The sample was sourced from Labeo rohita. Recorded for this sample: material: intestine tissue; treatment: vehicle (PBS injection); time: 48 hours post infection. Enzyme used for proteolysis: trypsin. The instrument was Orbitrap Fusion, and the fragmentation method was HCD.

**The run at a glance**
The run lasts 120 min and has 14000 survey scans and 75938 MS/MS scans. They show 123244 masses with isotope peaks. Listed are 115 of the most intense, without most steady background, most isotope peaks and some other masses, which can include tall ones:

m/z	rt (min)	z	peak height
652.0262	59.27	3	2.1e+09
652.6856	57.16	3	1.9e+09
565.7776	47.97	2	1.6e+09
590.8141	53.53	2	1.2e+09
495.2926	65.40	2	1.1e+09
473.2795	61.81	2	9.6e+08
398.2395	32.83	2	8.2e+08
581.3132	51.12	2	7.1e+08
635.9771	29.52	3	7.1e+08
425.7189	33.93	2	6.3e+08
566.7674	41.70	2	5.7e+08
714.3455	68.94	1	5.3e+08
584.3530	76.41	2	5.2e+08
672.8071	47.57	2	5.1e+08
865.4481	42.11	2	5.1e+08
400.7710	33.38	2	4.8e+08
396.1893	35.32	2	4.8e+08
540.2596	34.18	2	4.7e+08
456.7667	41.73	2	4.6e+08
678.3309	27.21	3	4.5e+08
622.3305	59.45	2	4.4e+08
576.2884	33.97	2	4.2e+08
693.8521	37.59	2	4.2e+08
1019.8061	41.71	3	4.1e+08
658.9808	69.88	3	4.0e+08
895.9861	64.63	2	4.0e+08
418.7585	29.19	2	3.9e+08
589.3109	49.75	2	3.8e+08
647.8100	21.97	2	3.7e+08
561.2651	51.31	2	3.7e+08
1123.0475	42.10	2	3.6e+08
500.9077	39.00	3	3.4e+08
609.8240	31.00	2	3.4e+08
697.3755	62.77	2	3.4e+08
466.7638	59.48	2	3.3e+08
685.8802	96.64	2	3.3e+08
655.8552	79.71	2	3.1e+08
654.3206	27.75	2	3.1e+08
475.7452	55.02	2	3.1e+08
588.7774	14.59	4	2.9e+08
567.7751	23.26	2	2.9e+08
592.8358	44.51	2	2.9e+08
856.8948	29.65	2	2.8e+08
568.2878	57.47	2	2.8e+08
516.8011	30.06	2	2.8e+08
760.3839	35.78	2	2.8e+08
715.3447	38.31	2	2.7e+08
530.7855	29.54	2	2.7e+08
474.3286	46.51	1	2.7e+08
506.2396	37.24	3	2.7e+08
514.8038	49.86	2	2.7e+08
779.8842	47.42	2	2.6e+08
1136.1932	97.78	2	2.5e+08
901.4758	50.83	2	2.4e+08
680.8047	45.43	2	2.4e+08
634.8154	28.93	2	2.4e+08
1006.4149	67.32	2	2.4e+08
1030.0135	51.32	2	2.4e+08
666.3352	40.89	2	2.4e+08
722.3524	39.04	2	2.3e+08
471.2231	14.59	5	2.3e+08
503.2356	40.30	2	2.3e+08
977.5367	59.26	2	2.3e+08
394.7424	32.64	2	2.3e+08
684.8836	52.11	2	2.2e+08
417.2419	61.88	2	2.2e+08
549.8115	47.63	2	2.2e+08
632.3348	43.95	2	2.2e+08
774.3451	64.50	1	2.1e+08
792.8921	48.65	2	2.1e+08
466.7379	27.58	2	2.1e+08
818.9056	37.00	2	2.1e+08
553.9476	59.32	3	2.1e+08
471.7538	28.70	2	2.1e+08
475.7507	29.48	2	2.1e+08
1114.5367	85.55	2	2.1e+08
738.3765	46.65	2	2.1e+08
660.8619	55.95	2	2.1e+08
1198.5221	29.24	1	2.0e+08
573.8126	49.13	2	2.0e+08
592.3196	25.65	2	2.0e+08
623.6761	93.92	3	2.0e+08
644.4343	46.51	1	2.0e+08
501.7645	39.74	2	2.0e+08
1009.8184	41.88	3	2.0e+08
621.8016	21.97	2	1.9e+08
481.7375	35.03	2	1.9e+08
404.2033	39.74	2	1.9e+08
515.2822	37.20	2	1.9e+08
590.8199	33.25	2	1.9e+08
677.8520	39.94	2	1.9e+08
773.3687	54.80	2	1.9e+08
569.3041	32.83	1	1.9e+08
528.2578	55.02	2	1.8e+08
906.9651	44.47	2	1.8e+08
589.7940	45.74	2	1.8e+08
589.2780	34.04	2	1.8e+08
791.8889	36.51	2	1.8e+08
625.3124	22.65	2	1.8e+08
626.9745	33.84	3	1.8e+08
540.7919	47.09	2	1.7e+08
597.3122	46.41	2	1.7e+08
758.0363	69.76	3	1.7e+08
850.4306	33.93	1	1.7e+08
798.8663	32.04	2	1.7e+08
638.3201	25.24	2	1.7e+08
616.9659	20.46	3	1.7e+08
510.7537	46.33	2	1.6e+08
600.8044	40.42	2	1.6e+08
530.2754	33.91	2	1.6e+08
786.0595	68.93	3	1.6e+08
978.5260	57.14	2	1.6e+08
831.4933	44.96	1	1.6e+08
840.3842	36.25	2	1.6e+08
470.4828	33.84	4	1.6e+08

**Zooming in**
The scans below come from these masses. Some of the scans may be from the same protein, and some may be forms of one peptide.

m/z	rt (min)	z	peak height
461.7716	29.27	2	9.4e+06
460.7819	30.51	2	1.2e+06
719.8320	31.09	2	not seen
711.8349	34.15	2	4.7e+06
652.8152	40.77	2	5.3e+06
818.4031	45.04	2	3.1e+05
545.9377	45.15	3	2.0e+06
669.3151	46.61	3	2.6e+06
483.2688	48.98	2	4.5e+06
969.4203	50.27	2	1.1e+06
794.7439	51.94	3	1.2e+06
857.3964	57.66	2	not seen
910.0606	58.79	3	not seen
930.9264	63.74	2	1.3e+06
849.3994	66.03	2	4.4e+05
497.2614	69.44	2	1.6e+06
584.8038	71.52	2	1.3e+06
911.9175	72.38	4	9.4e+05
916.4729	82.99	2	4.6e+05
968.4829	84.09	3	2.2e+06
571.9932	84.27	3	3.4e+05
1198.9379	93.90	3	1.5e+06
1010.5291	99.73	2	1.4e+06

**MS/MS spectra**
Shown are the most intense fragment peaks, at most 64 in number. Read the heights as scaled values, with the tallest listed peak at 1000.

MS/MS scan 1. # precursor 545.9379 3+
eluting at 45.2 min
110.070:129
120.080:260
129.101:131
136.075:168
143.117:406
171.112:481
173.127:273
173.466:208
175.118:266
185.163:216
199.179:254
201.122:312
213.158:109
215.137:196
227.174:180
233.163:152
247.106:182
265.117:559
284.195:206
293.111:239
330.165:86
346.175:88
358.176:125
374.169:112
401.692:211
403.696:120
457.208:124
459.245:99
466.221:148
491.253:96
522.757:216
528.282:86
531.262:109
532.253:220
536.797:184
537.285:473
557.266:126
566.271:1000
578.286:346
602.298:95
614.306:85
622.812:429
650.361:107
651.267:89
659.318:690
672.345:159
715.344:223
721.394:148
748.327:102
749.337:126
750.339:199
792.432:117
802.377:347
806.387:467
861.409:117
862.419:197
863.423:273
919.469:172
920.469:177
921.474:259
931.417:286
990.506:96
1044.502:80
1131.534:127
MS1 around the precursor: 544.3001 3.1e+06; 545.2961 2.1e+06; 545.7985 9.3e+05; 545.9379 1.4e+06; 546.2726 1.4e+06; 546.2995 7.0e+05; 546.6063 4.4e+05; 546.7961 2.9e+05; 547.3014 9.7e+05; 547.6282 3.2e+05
Sequence: EYVISLESHSTQSR (99%)
Source protein: Nidogen-1 (ROHU_031438, A0A498LVN4)
Fragment matches:
175.118 → y1
491.253 → y4
578.286 → y5
715.344 → y6
358.176 → y6²⁺
802.377 → y7
401.692 → y7²⁺
931.417 → y8
1044.502 → y9
522.757 → y9²⁺
1131.534 → y10
566.271 → y10²⁺
622.812 → y11²⁺
672.345 → y12²⁺
293.111 → b2
457.208 → y8-H2O²⁺
557.266 → y10-H2O²⁺
374.169 → b3-H2O
265.117 → a2
173.127 → IS-CO internal
185.163 → VI-CO internal
201.122 → IS internal
213.158 → VI internal
330.165 → SLE internal
110.070 → imm. H
136.075 → imm. Y

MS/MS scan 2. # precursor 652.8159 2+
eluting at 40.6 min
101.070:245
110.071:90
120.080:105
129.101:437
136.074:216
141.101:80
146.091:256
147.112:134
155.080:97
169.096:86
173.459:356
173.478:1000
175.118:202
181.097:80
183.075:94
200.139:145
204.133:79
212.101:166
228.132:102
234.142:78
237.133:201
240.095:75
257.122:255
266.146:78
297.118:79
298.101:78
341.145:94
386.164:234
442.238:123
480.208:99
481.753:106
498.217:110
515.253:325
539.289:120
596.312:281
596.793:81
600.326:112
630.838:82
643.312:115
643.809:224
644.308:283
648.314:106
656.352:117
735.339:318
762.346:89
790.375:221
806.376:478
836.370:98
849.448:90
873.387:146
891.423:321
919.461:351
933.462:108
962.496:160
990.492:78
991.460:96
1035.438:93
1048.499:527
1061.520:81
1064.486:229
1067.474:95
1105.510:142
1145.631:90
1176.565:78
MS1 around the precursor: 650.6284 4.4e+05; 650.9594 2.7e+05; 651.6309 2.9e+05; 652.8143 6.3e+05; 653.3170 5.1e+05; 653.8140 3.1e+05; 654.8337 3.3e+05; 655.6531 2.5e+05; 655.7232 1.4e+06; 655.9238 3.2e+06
Sequence: QADVTFQPGGER (99%)
Source protein: Nidogen-1 (ROHU_031438, A0A498LVN4)
Fragment matches:
175.118 → y1
643.312 → y6
891.423 → y8
990.492 → y9
1105.510 → y10
1176.565 → y11
515.253 → b5
790.375 → b7
183.075 → b2-NH3
297.118 → b3-H2O
298.101 → b3-NH3
498.217 → b5-NH3
101.070 → a1
643.809 → p-H2O²⁺
644.308 → p-NH3²⁺
212.101 → PGG internal
341.145 → PGGE internal
120.080 → imm. F

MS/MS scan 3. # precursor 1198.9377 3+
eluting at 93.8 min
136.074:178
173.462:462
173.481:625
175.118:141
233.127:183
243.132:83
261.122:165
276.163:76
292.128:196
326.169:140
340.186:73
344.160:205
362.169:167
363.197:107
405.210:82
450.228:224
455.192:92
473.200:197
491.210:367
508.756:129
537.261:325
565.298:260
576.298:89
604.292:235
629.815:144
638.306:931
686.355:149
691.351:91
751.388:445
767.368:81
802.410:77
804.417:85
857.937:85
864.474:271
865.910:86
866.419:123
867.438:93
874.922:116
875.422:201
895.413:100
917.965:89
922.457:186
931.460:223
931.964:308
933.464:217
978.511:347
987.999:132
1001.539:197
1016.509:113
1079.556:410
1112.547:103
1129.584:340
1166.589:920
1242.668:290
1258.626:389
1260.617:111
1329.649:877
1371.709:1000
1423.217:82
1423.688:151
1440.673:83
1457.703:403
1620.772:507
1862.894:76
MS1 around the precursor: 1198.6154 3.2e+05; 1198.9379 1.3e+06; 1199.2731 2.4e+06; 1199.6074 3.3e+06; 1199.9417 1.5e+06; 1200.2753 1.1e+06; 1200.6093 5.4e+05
Sequence: IPEVPHGATVQIEPYTEIYQYSTNLITSSSTR (99%)
Source protein: Nidogen-1 (ROHU_031438, A0A498LVN4)
Fragment matches:
175.118 → y1
276.163 → y2
363.197 → y3
450.228 → y4
537.261 → y5
638.306 → y6
751.388 → y7
864.474 → y8
978.511 → y9
1079.556 → y10
1166.589 → y11
1329.649 → y12
1457.703 → y13
1620.772 → y14
867.438 → y15²⁺
1862.894 → y16
931.964 → y16²⁺
1112.547 → y19²⁺
340.186 → b3
1001.539 → b10
1129.584 → b11
565.298 → b11²⁺
1242.668 → b12
1371.709 → b13
686.355 → b13²⁺
931.460 → b17²⁺
987.999 → b18²⁺
1258.626 → b22²⁺
1440.673 → y13-NH3
857.937 → b16-H2O²⁺
922.457 → b17-H2O²⁺
233.127 → PY-CO internal
243.132 → IE internal
261.122 → PY internal
292.128 → YQ internal
326.169 → PEV internal
344.160 → PYT-H2O internal
362.169 → PYT internal
405.210 → IYQ internal
455.192 → YQY internal
491.210 → EPYT internal
604.292 → PYTEI internal
136.074 → imm. Y

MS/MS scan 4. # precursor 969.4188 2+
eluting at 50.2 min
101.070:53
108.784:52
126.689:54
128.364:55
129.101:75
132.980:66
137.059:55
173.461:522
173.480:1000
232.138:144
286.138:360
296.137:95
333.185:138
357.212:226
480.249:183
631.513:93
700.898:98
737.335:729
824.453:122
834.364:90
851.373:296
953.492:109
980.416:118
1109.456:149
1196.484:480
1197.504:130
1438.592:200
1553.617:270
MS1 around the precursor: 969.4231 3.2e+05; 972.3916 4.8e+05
Sequence: IGDVN(deam)GGQSEENPC(cam)FTGR (90%)
Source protein: Nidogen-1 (ROHU_031438, A0A498LVN4)
Fragment matches:
232.138 → y2
333.185 → y3
480.249 → y4
737.335 → y6
851.373 → y7
980.416 → y8
1109.456 → y9
1196.484 → y10
1438.592 → y13
1553.617 → y14
286.138 → b3
101.070 → imm. Q

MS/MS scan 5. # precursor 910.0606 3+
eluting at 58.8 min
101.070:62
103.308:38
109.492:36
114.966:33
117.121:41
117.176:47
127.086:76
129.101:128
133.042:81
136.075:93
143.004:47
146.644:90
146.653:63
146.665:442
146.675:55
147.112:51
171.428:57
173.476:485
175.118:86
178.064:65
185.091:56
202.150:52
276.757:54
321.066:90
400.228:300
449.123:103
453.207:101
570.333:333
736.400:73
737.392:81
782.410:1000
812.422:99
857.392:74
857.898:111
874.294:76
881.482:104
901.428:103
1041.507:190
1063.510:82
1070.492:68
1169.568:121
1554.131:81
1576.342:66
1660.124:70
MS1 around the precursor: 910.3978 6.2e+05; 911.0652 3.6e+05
Sequence: C(cam)C(cam)QC(cam)KPGYYGN(deam)GIQC(cam)VPDGIPQR (90%)
Source protein: Nidogen-1 (ROHU_031438, A0A498LVN4)
Fragment matches:
175.118 → y1
400.228 → y3
570.333 → y5
782.410 → y7
881.482 → y8
1041.507 → y9
1169.568 → y10
321.066 → b2
449.123 → b3
874.294 → b7-NH3
133.042 → a1
101.070 → imm. Q
136.075 → imm. Y

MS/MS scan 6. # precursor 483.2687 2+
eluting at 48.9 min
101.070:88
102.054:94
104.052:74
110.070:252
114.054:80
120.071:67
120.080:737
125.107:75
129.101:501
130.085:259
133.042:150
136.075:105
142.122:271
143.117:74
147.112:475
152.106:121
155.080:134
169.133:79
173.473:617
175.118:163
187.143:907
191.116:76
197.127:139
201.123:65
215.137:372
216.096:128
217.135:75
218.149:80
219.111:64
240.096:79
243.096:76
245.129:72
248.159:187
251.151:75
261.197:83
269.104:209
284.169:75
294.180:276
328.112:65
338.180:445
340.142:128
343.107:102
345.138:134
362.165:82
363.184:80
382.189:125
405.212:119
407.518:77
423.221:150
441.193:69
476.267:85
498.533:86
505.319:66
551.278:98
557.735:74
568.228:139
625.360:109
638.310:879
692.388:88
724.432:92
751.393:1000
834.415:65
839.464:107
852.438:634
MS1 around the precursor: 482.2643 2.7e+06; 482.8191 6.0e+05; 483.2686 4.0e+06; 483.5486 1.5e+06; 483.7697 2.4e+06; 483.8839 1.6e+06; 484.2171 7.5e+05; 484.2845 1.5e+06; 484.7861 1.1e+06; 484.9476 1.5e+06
Sequence: LTISQEFK (99%)
Source protein: Nidogen-1 (ROHU_031438, A0A498LVN4)
Fragment matches:
147.112 → y1
294.180 → y2
423.221 → y3
551.278 → y4
638.310 → y5
751.393 → y6
852.438 → y7
215.137 → b2
129.101 → y1-H2O
130.085 → y1-NH3
405.212 → y3-H2O
197.127 → b2-H2O
187.143 → a2
201.123 → IS internal
216.096 → SQ internal
345.138 → SQE internal
101.070 → imm. Q
102.054 → imm. E
120.080 → imm. F

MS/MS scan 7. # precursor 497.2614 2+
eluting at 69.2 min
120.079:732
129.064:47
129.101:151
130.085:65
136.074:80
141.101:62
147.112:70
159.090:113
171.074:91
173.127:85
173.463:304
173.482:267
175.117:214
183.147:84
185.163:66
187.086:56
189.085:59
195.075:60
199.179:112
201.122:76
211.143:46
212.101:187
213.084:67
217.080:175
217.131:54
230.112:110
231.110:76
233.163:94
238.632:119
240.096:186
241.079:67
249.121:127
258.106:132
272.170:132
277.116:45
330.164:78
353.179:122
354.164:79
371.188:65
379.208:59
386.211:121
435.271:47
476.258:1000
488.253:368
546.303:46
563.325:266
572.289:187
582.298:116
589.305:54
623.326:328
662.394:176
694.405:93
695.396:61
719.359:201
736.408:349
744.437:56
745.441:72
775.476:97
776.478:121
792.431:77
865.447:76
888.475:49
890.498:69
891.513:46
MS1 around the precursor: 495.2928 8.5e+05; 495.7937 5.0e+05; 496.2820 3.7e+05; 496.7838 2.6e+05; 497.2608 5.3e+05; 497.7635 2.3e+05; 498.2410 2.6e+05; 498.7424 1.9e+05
Sequence: QELFPFGR (99%)
Source protein: Nidogen-1 (ROHU_031438, A0A498LVN4)
Fragment matches:
175.117 → y1
379.208 → y3
476.258 → y4
238.632 → y4²⁺
623.326 → y5
736.408 → y6
865.447 → y7
258.106 → b2
371.188 → b3
240.096 → b2-H2O
241.079 → b2-NH3
353.179 → b3-H2O
354.164 → b3-NH3
230.112 → a2
488.253 → p-H2O²⁺
120.079 → imm. F

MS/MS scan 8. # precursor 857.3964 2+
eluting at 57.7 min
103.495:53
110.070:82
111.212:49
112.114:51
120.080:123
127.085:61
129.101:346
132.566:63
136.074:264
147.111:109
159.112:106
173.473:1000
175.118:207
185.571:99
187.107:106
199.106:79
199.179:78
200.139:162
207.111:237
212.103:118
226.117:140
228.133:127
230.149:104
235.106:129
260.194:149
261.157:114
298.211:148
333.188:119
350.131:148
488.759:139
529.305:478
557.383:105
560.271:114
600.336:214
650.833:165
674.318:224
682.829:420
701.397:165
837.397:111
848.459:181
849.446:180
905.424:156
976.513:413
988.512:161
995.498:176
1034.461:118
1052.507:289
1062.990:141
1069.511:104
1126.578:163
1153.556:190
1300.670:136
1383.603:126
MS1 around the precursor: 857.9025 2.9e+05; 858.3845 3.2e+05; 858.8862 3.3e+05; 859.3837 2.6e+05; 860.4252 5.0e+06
Sequence: AYDPNTGM(ox)FTAPVTGR (99%)
Source protein: EMILIN-1-like protein (ROHU_027317, A0A498LDT5)
Fragment matches:
175.118 → y1
333.188 → y3
529.305 → y5
600.336 → y6
701.397 → y7
848.459 → y8
995.498 → y9
1052.507 → y10
1153.556 → y11
682.829 → y13²⁺
235.106 → b2
350.131 → b3
988.512 → y10-CH4SO
650.833 → y13-CH4SO²⁺
674.318 → y13-NH3²⁺
207.111 → a2
120.080 → imm. F
136.074 → imm. Y

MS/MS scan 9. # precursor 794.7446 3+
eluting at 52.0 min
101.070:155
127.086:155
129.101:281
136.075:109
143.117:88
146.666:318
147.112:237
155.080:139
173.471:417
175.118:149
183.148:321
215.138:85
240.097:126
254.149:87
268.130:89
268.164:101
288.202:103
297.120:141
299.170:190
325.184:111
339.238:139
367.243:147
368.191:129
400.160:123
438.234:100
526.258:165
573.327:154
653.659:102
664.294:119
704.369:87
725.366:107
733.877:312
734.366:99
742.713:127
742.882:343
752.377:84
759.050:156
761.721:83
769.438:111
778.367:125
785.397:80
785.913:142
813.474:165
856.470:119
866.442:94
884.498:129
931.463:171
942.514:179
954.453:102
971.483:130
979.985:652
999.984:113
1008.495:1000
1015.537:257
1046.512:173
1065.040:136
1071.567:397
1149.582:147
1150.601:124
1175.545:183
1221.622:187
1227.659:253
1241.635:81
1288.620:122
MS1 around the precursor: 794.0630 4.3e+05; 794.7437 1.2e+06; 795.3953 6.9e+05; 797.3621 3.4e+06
Sequence: VGPIGPP(ox)GLRGEQGPPGEDANVPR (35%)
Source protein: EMILIN-1-like protein (ROHU_027317, A0A498LDT5), if the peptide is right
Fragment matches:
175.118 → y1
954.453 → y9
526.258 → y10²⁺
931.463 → y18²⁺
979.985 → y19²⁺
1008.495 → y20²⁺
1065.040 → y21²⁺
742.713 → y22³⁺
761.721 → y23³⁺
254.149 → b3
971.483 → y19-NH3²⁺
999.984 → y20-NH3²⁺
129.101 → a2
268.130 → GPP(ox) internal
268.164 → GPI internal
325.184 → GPIG internal
101.070 → imm. Q

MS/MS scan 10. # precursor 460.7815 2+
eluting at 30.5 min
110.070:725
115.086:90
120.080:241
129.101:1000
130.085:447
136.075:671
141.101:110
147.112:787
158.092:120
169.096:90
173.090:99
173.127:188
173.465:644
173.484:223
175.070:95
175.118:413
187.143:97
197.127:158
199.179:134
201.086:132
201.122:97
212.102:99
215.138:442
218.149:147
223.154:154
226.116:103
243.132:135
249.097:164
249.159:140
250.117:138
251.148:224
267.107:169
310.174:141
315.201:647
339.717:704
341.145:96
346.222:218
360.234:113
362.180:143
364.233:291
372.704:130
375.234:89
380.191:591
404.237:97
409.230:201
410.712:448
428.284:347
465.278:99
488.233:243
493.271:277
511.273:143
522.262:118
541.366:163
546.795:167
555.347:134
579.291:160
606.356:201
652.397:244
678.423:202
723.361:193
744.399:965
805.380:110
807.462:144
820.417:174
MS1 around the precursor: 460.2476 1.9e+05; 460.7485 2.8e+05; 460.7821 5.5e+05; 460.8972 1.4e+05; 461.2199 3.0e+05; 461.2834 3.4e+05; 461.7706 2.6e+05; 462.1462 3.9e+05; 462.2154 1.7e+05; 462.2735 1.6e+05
Sequence: IEHILPAK (99%)
Source protein: Mitochondrial pyruvate carrier (ROHU_018643, A0A498NAY0)
Fragment matches:
147.112 → y1
218.149 → y2
315.201 → y3
428.284 → y4
541.366 → y5
678.423 → y6
339.717 → y6²⁺
807.462 → y7
404.237 → y7²⁺
243.132 → b2
380.191 → b3
493.271 → b4
606.356 → b5
129.101 → y1-H2O
130.085 → y1-NH3
201.122 → y2-NH3
362.180 → b3-H2O
215.138 → a2
465.278 → a4
364.233 → HIL internal
110.070 → imm. H

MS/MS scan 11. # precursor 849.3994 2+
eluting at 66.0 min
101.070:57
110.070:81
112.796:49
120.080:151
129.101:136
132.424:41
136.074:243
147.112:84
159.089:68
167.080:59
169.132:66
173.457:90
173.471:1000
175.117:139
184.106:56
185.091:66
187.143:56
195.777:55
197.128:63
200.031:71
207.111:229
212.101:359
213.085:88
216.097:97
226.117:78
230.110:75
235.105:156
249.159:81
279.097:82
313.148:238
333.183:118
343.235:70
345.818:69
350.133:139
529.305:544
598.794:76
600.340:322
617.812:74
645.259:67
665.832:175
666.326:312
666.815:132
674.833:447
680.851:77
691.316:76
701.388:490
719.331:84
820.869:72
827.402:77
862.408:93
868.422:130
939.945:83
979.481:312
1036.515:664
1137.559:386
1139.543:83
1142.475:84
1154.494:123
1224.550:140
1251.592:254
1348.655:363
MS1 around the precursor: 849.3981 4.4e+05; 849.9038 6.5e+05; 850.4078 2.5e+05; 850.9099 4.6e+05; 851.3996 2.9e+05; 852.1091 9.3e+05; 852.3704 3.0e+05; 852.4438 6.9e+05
Relative to scan 8, this peptide measures about 15.99 Da lighter. Recurring here: scan 8's b2, b3, y1, y3, y5, y6 and y7. Moved by the same mass, divided by the ion's charge: that scan's y10 to 1036.515, y11 to 1137.559, y13²⁺ to 674.833.
Sequence: AYDPNTGMFTAPVTGR (99%)
Source protein: EMILIN-1-like protein (ROHU_027317, A0A498LDT5)
Fragment matches:
175.117 → y1
333.183 → y3
529.305 → y5
600.340 → y6
701.388 → y7
1036.515 → y10
1137.559 → y11
1251.592 → y12
1348.655 → y13
674.833 → y13²⁺
235.105 → b2
350.133 → b3
665.832 → y13-H2O²⁺
207.111 → a2
169.132 → PV-CO internal
184.106 → PN-CO internal
185.091 → DP-CO internal
197.128 → PV internal
212.101 → PN internal
213.085 → DP internal
216.097 → NT internal
279.097 → YD internal
313.148 → PNT internal
120.080 → imm. F
136.074 → imm. Y

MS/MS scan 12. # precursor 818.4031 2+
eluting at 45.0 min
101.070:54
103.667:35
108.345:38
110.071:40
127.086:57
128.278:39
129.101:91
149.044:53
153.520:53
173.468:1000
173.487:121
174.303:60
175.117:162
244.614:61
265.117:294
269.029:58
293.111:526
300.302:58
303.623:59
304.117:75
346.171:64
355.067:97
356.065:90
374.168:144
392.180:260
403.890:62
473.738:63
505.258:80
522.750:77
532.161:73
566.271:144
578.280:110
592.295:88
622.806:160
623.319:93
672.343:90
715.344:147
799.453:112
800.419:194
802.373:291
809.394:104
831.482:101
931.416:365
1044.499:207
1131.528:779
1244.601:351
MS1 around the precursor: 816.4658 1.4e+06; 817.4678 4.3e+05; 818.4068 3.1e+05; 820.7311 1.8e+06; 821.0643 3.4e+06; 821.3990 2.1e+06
Same neutral mass as scan 1, in a different charge state and at about the same time. Shared peaks include scan 1's y7, y8, y9, y9²⁺, y10, y10²⁺, y11²⁺ and y12²⁺.
Sequence: EYVISLESHSTQSR (99%)
Source protein: Nidogen-1 (ROHU_031438, A0A498LVN4)
Fragment matches:
175.117 → y1
578.280 → y5
715.344 → y6
802.373 → y7
931.416 → y8
1044.499 → y9
522.750 → y9²⁺
1131.528 → y10
566.271 → y10²⁺
1244.601 → y11
622.806 → y11²⁺
672.343 → y12²⁺
293.111 → b2
392.180 → b3
505.258 → b4
592.295 → b5
374.168 → b3-H2O
265.117 → a2
809.394 → p-H2O²⁺
101.070 → imm. Q
110.071 → imm. H

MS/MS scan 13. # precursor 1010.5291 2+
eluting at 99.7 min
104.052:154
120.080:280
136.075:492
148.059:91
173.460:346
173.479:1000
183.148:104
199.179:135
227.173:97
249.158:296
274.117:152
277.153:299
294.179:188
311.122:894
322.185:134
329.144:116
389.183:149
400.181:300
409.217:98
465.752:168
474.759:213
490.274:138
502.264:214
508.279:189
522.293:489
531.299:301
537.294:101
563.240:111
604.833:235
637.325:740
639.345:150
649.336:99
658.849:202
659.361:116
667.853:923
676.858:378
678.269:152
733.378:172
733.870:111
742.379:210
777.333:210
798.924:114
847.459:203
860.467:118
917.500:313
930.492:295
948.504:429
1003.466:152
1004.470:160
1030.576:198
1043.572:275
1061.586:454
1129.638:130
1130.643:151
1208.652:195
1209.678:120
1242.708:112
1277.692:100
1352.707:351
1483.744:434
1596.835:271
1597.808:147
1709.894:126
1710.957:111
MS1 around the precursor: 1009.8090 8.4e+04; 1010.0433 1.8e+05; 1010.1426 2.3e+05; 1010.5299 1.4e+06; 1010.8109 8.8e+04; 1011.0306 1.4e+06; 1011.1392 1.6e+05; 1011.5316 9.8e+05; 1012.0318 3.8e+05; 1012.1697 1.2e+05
Sequence: LAHSVEPLTIFSGMLLYE (99%)
Source protein: EMILIN-1-like protein (ROHU_027317, A0A498LDT5)
Fragment matches:
148.059 → y1
311.122 → y2
322.185 → b3
409.217 → b4
508.279 → b5
637.325 → b6
847.459 → b8
948.504 → b9
474.759 → b9²⁺
1061.586 → b10
531.299 → b10²⁺
1208.652 → b11
604.833 → b11²⁺
1352.707 → b13
676.858 → b13²⁺
1483.744 → b14
742.379 → b14²⁺
1596.835 → b15
798.924 → b15²⁺
490.274 → b5-H2O
930.492 → b9-H2O
465.752 → b9-H2O²⁺
1043.572 → b10-H2O
522.293 → b10-H2O²⁺
1277.692 → b12-H2O
639.345 → b12-H2O²⁺
667.853 → b13-H2O²⁺
733.378 → b14-H2O²⁺
199.179 → LL-CO internal
227.173 → LL internal
249.158 → LY-CO internal
277.153 → LY internal
389.183 → SGML internal
104.052 → imm. M
120.080 → imm. F
136.075 → imm. Y

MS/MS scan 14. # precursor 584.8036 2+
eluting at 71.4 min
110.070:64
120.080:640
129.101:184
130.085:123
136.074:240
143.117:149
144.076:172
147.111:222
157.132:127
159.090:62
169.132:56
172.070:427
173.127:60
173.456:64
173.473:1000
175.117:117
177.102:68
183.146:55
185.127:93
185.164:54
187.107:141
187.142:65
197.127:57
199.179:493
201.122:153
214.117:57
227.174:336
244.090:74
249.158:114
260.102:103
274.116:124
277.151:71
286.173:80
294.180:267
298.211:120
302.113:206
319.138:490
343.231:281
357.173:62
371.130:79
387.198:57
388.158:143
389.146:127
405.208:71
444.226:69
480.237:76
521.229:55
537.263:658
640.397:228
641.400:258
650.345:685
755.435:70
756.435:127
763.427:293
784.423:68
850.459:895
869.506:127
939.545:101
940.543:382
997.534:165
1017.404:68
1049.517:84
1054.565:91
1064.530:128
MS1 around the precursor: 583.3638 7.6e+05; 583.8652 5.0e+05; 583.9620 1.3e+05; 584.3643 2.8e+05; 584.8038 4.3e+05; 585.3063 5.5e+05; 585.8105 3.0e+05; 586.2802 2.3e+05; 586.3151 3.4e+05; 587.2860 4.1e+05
Sequence: NGFSIIGGEFK (99%)
Source protein: Nidogen-1 (ROHU_031438, A0A498LVN4)
Fragment matches:
147.111 → y1
294.180 → y2
480.237 → y4
537.263 → y5
650.345 → y6
763.427 → y7
850.459 → y8
997.534 → y9
172.070 → b2
319.138 → b3
129.101 → y1-H2O
130.085 → y1-NH3
277.151 → y2-NH3
405.208 → y3-H2O
302.113 → b3-NH3
388.158 → b4-H2O
389.146 → b4-NH3
144.076 → a2
173.127 → SI-CO internal
199.179 → II-CO internal
201.122 → SI internal
227.174 → II internal
244.090 → GGE internal
357.173 → IGGE internal
120.080 → imm. F

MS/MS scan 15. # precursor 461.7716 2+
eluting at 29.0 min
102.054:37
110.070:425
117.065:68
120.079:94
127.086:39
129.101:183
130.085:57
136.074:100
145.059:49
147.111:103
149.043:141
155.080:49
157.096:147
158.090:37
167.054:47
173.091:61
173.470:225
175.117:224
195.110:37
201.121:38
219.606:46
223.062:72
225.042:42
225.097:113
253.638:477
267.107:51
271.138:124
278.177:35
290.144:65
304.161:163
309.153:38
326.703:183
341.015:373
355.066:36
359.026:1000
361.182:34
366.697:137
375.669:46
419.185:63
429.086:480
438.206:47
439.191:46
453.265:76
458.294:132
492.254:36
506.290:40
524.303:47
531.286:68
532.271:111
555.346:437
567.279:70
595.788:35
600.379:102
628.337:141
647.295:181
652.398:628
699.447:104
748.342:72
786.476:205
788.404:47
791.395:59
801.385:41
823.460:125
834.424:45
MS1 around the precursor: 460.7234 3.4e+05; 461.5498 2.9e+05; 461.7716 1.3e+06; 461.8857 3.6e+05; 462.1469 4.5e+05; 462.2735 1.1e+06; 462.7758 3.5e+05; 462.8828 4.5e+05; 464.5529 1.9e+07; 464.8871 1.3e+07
Sequence: VGNPPPTLK (99%)
Source protein: Transferrin variant C (ROHU_005449, A0A498N853)
Fragment matches:
147.111 → y1
458.294 → y4
555.346 → y5
278.177 → y5²⁺
652.398 → y6
326.703 → y6²⁺
823.460 → y8
157.096 → b2
271.138 → b3
130.085 → y1-NH3
129.101 → a2
309.153 → NPP internal
506.290 → PPPTL internal

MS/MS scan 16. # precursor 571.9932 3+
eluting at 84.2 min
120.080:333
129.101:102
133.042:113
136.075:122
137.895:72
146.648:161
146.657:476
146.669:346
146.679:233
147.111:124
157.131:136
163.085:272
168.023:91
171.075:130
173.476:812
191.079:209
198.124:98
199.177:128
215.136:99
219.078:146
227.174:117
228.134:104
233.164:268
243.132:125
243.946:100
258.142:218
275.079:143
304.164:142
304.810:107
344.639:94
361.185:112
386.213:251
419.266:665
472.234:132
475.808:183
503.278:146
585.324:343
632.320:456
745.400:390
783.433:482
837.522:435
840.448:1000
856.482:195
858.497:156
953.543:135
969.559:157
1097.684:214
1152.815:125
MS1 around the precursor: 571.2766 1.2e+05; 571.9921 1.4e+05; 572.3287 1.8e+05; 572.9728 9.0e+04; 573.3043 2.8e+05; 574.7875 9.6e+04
Sequence: VKDEIISALIEEVQK (99%)
Source protein: Vasodilator-stimulated phospho-like protein (ROHU_007585, A0A498MD67)
Fragment matches:
147.111 → y1
503.278 → y4
632.320 → y5
745.400 → y6
858.497 → y7
472.234 → b4
585.324 → b5
856.482 → b8
969.559 → b9
129.101 → y1-H2O
258.142 → y2-NH3

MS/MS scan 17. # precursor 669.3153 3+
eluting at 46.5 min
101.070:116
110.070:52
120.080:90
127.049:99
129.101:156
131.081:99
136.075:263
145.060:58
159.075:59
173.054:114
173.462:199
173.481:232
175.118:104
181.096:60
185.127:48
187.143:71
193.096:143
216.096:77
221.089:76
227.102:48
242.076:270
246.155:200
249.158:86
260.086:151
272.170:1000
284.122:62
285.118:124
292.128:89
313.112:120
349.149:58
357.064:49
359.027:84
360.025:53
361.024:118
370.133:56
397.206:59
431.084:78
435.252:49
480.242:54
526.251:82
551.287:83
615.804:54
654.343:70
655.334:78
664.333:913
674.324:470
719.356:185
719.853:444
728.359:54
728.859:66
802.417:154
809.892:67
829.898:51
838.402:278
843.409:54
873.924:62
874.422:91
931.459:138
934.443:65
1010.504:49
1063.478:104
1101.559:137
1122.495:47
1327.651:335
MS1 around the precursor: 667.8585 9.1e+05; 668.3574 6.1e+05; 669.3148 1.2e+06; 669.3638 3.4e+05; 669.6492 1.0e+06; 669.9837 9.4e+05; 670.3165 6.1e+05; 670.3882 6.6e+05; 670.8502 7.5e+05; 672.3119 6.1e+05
Sequence: GDSAGYQPEGLEKPMAEAR (99%)
Source protein: EMILIN-1-like protein (ROHU_027317, A0A498LDT5)
Fragment matches:
175.118 → y1
246.155 → y2
674.324 → y6
802.417 → y7
931.459 → y8
1101.559 → y10
551.287 → y10²⁺
615.804 → y11²⁺
1327.651 → y12
664.333 → y12²⁺
728.359 → y13²⁺
809.892 → y14²⁺
838.402 → y15²⁺
873.924 → y16²⁺
173.054 → b2
260.086 → b3
655.334 → y12-H2O²⁺
719.356 → y13-H2O²⁺
719.853 → y13-NH3²⁺
829.898 → y15-NH3²⁺
242.076 → b3-H2O
313.112 → b4-H2O
370.133 → b5-H2O
145.060 → a2
131.081 → SA-CO internal
159.075 → SA internal
193.096 → GY-CO internal
216.096 → SAG internal
221.089 → GY internal
227.102 → PE internal
284.122 → PEG internal
292.128 → YQ internal
349.149 → GYQ internal
397.206 → PEGL internal
654.343 → PEGLEK internal
101.070 → imm. Q
136.075 → imm. Y
728.859 → y13²⁺ isotope
874.422 → y16²⁺ isotope

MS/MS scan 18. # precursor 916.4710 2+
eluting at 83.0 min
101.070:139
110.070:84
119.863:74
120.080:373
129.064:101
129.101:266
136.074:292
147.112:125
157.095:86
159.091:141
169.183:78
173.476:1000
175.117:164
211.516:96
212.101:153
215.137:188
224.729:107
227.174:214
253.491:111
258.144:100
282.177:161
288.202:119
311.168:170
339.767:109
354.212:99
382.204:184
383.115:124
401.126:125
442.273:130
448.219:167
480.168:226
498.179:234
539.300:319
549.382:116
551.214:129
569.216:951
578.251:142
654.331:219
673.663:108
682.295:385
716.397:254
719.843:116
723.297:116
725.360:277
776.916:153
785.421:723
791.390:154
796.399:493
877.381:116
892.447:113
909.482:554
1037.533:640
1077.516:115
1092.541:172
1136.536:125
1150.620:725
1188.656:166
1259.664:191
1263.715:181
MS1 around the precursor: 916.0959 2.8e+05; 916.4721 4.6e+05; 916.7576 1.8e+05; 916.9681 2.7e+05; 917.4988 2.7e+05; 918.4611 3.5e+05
Sequence: (pyro)-QDSSPALLQLAADHINR (99%)
Source protein: Nidogen-1 (ROHU_031438, A0A498LVN4)
Fragment matches:
175.117 → y1
539.300 → y4
654.331 → y5
725.360 → y6
796.399 → y7
909.482 → y8
1037.533 → y9
1150.620 → y10
1263.715 → y11
716.397 → y13²⁺
401.126 → b4
498.179 → b5
569.216 → b6
682.295 → b7
892.447 → y8-NH3
383.115 → b4-H2O
480.168 → b5-H2O
551.214 → b6-H2O
227.174 → LL internal
282.177 → PAL internal
101.070 → imm. Q
110.070 → imm. H

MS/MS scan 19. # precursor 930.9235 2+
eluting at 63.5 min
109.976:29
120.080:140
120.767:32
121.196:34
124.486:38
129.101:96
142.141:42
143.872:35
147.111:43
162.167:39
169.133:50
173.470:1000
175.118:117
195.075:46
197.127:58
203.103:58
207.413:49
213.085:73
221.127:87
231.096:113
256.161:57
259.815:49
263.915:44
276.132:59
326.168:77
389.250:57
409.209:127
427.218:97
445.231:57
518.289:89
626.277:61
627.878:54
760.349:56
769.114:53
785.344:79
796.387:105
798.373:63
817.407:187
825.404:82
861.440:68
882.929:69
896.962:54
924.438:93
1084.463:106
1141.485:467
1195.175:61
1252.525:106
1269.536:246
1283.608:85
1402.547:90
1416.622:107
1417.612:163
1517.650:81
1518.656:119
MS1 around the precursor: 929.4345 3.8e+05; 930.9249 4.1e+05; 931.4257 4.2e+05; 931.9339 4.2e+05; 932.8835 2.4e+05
Sequence: ETITFQGC(cam)QYDETIR (99%)
Source protein: Nidogen-1 (ROHU_031438, A0A498LVN4)
Fragment matches:
175.118 → y1
389.250 → y3
518.289 → y4
796.387 → y6
924.438 → y7
1084.463 → y8
1141.485 → y9
1269.536 → y10
1416.622 → y11
1517.650 → y12
231.096 → b2
445.231 → b4
1252.525 → y10-NH3
626.277 → y10-H2O²⁺
213.085 → b2-H2O
326.168 → b3-H2O
427.218 → b4-H2O
760.349 → b7-NH3
203.103 → a2
276.132 → FQ internal
120.080 → imm. F
1518.656 → y12 isotope

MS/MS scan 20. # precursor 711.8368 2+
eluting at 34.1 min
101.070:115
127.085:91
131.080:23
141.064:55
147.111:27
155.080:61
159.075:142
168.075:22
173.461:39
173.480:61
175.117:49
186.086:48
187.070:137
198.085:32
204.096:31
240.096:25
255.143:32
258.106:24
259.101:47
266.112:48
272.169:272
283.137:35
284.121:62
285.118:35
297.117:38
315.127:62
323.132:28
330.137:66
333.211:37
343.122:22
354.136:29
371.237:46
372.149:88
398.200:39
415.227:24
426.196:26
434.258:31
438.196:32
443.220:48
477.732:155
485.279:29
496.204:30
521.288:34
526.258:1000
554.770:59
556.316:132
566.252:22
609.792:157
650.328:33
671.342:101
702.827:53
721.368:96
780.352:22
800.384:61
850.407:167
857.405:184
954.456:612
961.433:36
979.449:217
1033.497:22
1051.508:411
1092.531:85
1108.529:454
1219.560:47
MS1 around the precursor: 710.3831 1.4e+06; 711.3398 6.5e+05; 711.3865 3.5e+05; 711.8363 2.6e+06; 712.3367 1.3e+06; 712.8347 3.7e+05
Sequence: GEQGPPGEDANVPR (99%)
Source protein: EMILIN-1-like protein (ROHU_027317, A0A498LDT5)
Fragment matches:
175.117 → y1
272.169 → y2
371.237 → y3
485.279 → y4
556.316 → y5
671.342 → y6
800.384 → y7
857.405 → y8
954.456 → y9
477.732 → y9²⁺
1051.508 → y10
526.258 → y10²⁺
1108.529 → y11
554.770 → y11²⁺
187.070 → b2
315.127 → b3
372.149 → b4
566.252 → b6
255.143 → y2-NH3
1033.497 → y10-H2O
1219.560 → y12-NH3
609.792 → y12-H2O²⁺
297.117 → b3-H2O
354.136 → b4-H2O
159.075 → a2
702.827 → p-H2O²⁺
127.085 → GP-CO internal
155.080 → GP internal
186.086 → QG internal
240.096 → EQ-H2O internal
258.106 → EQ internal
266.112 → PGE-H2O internal
283.137 → QGP internal
284.121 → PGE internal
496.204 → PPGED internal
101.070 → imm. Q

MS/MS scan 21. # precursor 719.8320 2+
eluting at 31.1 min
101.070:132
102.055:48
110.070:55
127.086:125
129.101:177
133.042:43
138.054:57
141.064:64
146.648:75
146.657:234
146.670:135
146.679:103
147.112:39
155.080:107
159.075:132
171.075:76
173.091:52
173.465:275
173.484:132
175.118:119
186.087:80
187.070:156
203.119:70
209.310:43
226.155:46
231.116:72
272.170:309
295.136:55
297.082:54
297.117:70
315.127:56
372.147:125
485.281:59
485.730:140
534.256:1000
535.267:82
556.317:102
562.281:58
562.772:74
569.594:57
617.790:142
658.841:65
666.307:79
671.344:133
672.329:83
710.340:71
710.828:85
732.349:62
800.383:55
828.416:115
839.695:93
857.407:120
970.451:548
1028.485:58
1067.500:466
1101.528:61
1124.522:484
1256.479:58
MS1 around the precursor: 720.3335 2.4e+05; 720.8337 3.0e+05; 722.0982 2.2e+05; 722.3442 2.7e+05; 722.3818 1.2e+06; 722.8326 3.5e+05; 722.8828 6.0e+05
Against scan 20, the neutral mass is about 15.99 Da heavier. Shared peaks include that scan's b4, y1, y2, y4, y5, y6, y7 and y8. Shifted by that mass, divided by the ion's charge: that scan's y9 to 970.451, y9²⁺ to 485.730, y10 to 1067.500, y10²⁺ to 534.256, y11 to 1124.522.
Sequence: GEQGPP(ox)GEDANVPR (90%)
Source protein: EMILIN-1-like protein (ROHU_027317, A0A498LDT5)
Fragment matches:
175.118 → y1
272.170 → y2
485.281 → y4
556.317 → y5
671.344 → y6
800.383 → y7
857.407 → y8
970.451 → y9
485.730 → y9²⁺
1067.500 → y10
534.256 → y10²⁺
1124.522 → y11
562.772 → y11²⁺
187.070 → b2
315.127 → b3
372.147 → b4
617.790 → y12-H2O²⁺
297.117 → b3-H2O
159.075 → a2
710.828 → p-H2O²⁺
127.086 → GP-CO internal
155.080 → GP internal
171.075 → P(ox)G internal
186.087 → QG internal
101.070 → imm. Q
102.055 → imm. E

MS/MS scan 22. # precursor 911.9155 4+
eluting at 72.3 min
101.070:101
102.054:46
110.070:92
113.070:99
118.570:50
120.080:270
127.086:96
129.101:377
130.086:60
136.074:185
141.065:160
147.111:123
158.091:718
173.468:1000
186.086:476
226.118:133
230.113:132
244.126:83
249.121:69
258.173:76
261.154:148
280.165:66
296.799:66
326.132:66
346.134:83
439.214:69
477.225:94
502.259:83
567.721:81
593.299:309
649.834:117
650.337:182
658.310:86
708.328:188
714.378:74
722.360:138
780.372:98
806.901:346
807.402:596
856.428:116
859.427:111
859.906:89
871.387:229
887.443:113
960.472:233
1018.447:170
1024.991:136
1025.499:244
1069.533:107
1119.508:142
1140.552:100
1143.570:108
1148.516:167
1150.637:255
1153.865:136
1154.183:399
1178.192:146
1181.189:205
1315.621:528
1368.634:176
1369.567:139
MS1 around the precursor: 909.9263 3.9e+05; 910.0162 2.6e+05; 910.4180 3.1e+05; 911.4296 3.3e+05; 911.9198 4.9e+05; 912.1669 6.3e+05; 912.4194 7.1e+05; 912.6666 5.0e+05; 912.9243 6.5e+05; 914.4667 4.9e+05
Sequence: NAGDQSLHEGNDETQEFTLDKPVTFYDGQFNK (90%)
Source protein: Nidogen-1 (ROHU_031438, A0A498LVN4)
Fragment matches:
147.111 → y1
261.154 → y2
593.299 → y5
708.328 → y6
871.387 → y7
1018.447 → y8
1119.508 → y9
1315.621 → y11
658.310 → y11²⁺
722.360 → y12²⁺
960.472 → y16²⁺
1024.991 → y17²⁺
186.086 → b2
129.101 → y1-H2O
130.086 → y1-NH3
244.126 → y2-NH3
158.091 → a2
101.070 → imm. Q
102.054 → imm. E
110.070 → imm. H
120.080 → imm. F
136.074 → imm. Y
1025.499 → y17²⁺ isotope

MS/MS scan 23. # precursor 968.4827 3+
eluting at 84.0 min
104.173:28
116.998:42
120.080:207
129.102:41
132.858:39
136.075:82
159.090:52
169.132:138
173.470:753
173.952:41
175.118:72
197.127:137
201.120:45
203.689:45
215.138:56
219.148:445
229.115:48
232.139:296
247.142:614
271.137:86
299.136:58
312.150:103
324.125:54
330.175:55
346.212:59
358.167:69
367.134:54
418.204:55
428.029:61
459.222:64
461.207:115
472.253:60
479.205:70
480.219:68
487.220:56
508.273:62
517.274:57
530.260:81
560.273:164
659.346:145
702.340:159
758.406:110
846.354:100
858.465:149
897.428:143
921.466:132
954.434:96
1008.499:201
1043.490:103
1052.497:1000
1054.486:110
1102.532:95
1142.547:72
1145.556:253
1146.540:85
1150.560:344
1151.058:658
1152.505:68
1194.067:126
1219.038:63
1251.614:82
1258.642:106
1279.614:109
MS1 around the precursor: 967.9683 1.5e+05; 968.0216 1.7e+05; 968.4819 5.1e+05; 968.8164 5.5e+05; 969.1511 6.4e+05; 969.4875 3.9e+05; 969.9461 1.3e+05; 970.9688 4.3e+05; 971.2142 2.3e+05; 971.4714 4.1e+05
Sequence: VFVGNSPVPVDFASNDLHSYVVVNDGR (99%)
Source protein: Nidogen-1 (ROHU_031438, A0A498LVN4)
Fragment matches:
175.118 → y1
232.139 → y2
461.207 → y4
560.273 → y5
659.346 → y6
330.175 → y6²⁺
758.406 → y7
921.466 → y8
1008.499 → y9
1145.556 → y10
954.434 → y17²⁺
1052.497 → y19²⁺
1150.560 → y21²⁺
1194.067 → y22²⁺
1279.614 → y24²⁺
247.142 → b2
346.212 → b3
517.274 → b5
1258.642 → b12
1043.490 → y19-H2O²⁺
219.148 → a2
169.132 → PV-CO internal
197.127 → PV internal
201.120 → DL-CO internal
229.115 → DL internal
271.137 → VGN internal
312.150 → PVD internal
358.167 → VGNS internal
418.204 → FVGN internal
459.222 → PVDF internal
480.219 → NDLH internal
508.273 → PVPVD internal
530.260 → PVDFA internal
120.080 → imm. F
136.075 → imm. Y
1151.058 → y21²⁺ isotope

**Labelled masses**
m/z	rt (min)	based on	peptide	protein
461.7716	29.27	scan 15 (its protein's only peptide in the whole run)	VGNPPPTLK	Transferrin variant C (A0A498N853) (rests on one peptide)
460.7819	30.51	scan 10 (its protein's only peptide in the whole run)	IEHILPAK	Mitochondrial pyruvate carrier (A0A498NAY0) (rests on one peptide)
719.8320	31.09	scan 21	GEQGPP(ox)GEDANVPR	EMILIN-1-like protein (A0A498LDT5)
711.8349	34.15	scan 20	GEQGPPGEDANVPR	EMILIN-1-like protein (A0A498LDT5)
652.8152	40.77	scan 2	QADVTFQPGGER	Nidogen-1 (A0A498LVN4)
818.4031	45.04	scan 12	EYVISLESHSTQSR	Nidogen-1 (A0A498LVN4)
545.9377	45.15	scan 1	EYVISLESHSTQSR	Nidogen-1 (A0A498LVN4)
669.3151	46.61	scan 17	GDSAGYQPEGLEKPMAEAR	EMILIN-1-like protein (A0A498LDT5)
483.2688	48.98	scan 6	LTISQEFK	Nidogen-1 (A0A498LVN4)
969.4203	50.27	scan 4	IGDVN(deam)GGQSEENPC(cam)FTGR	Nidogen-1 (A0A498LVN4)
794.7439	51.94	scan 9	VGPIGPP(ox)GLRGEQGPPGEDANVPR (only a guess)	EMILIN-1-like protein (A0A498LDT5), if the peptide is right
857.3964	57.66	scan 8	AYDPNTGM(ox)FTAPVTGR	EMILIN-1-like protein (A0A498LDT5)
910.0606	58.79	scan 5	C(cam)C(cam)QC(cam)KPGYYGN(deam)GIQC(cam)VPDGIPQR	Nidogen-1 (A0A498LVN4)
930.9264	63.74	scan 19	ETITFQGC(cam)QYDETIR	Nidogen-1 (A0A498LVN4)
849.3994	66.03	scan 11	AYDPNTGMFTAPVTGR	EMILIN-1-like protein (A0A498LDT5)
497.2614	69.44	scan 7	QELFPFGR	Nidogen-1 (A0A498LVN4)
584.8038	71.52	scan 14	NGFSIIGGEFK	Nidogen-1 (A0A498LVN4)
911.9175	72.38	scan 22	NAGDQSLHEGNDETQEFTLDKPVTFYDGQFNK	Nidogen-1 (A0A498LVN4)
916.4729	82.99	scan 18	(pyro)-QDSSPALLQLAADHINR	Nidogen-1 (A0A498LVN4)
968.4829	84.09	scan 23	VFVGNSPVPVDFASNDLHSYVVVNDGR	Nidogen-1 (A0A498LVN4)
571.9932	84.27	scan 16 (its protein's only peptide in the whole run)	VKDEIISALIEEVQK	Vasodilator-stimulated phospho-like protein (A0A498MD67) (rests on one peptide)
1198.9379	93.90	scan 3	IPEVPHGATVQIEPYTEIYQYSTNLITSSSTR	Nidogen-1 (A0A498LVN4)
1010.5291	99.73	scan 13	LAHSVEPLTIFSGMLLYE	EMILIN-1-like protein (A0A498LDT5)

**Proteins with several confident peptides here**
- Scans 1, 2, 3, 4, 5, 6, 7, 12, 14, 18, 19, 22 and 23: 12 peptides of Nidogen-1 (ROHU_031438, A0A498LVN4). These scans cover residues 27-66, 117-133, 371-393, 402-428, 467-477, 479-498, 516-561, 567-581 and 613-630 of its 1230 residues.
- Scans 8, 11, 13, 17, 20 and 21: 4 peptides of EMILIN-1-like protein (ROHU_027317, A0A498LDT5). These scans cover residues 821-834, 863-878, 907-925 and 955-972 of its 972 residues. Scan 9 may belong here too.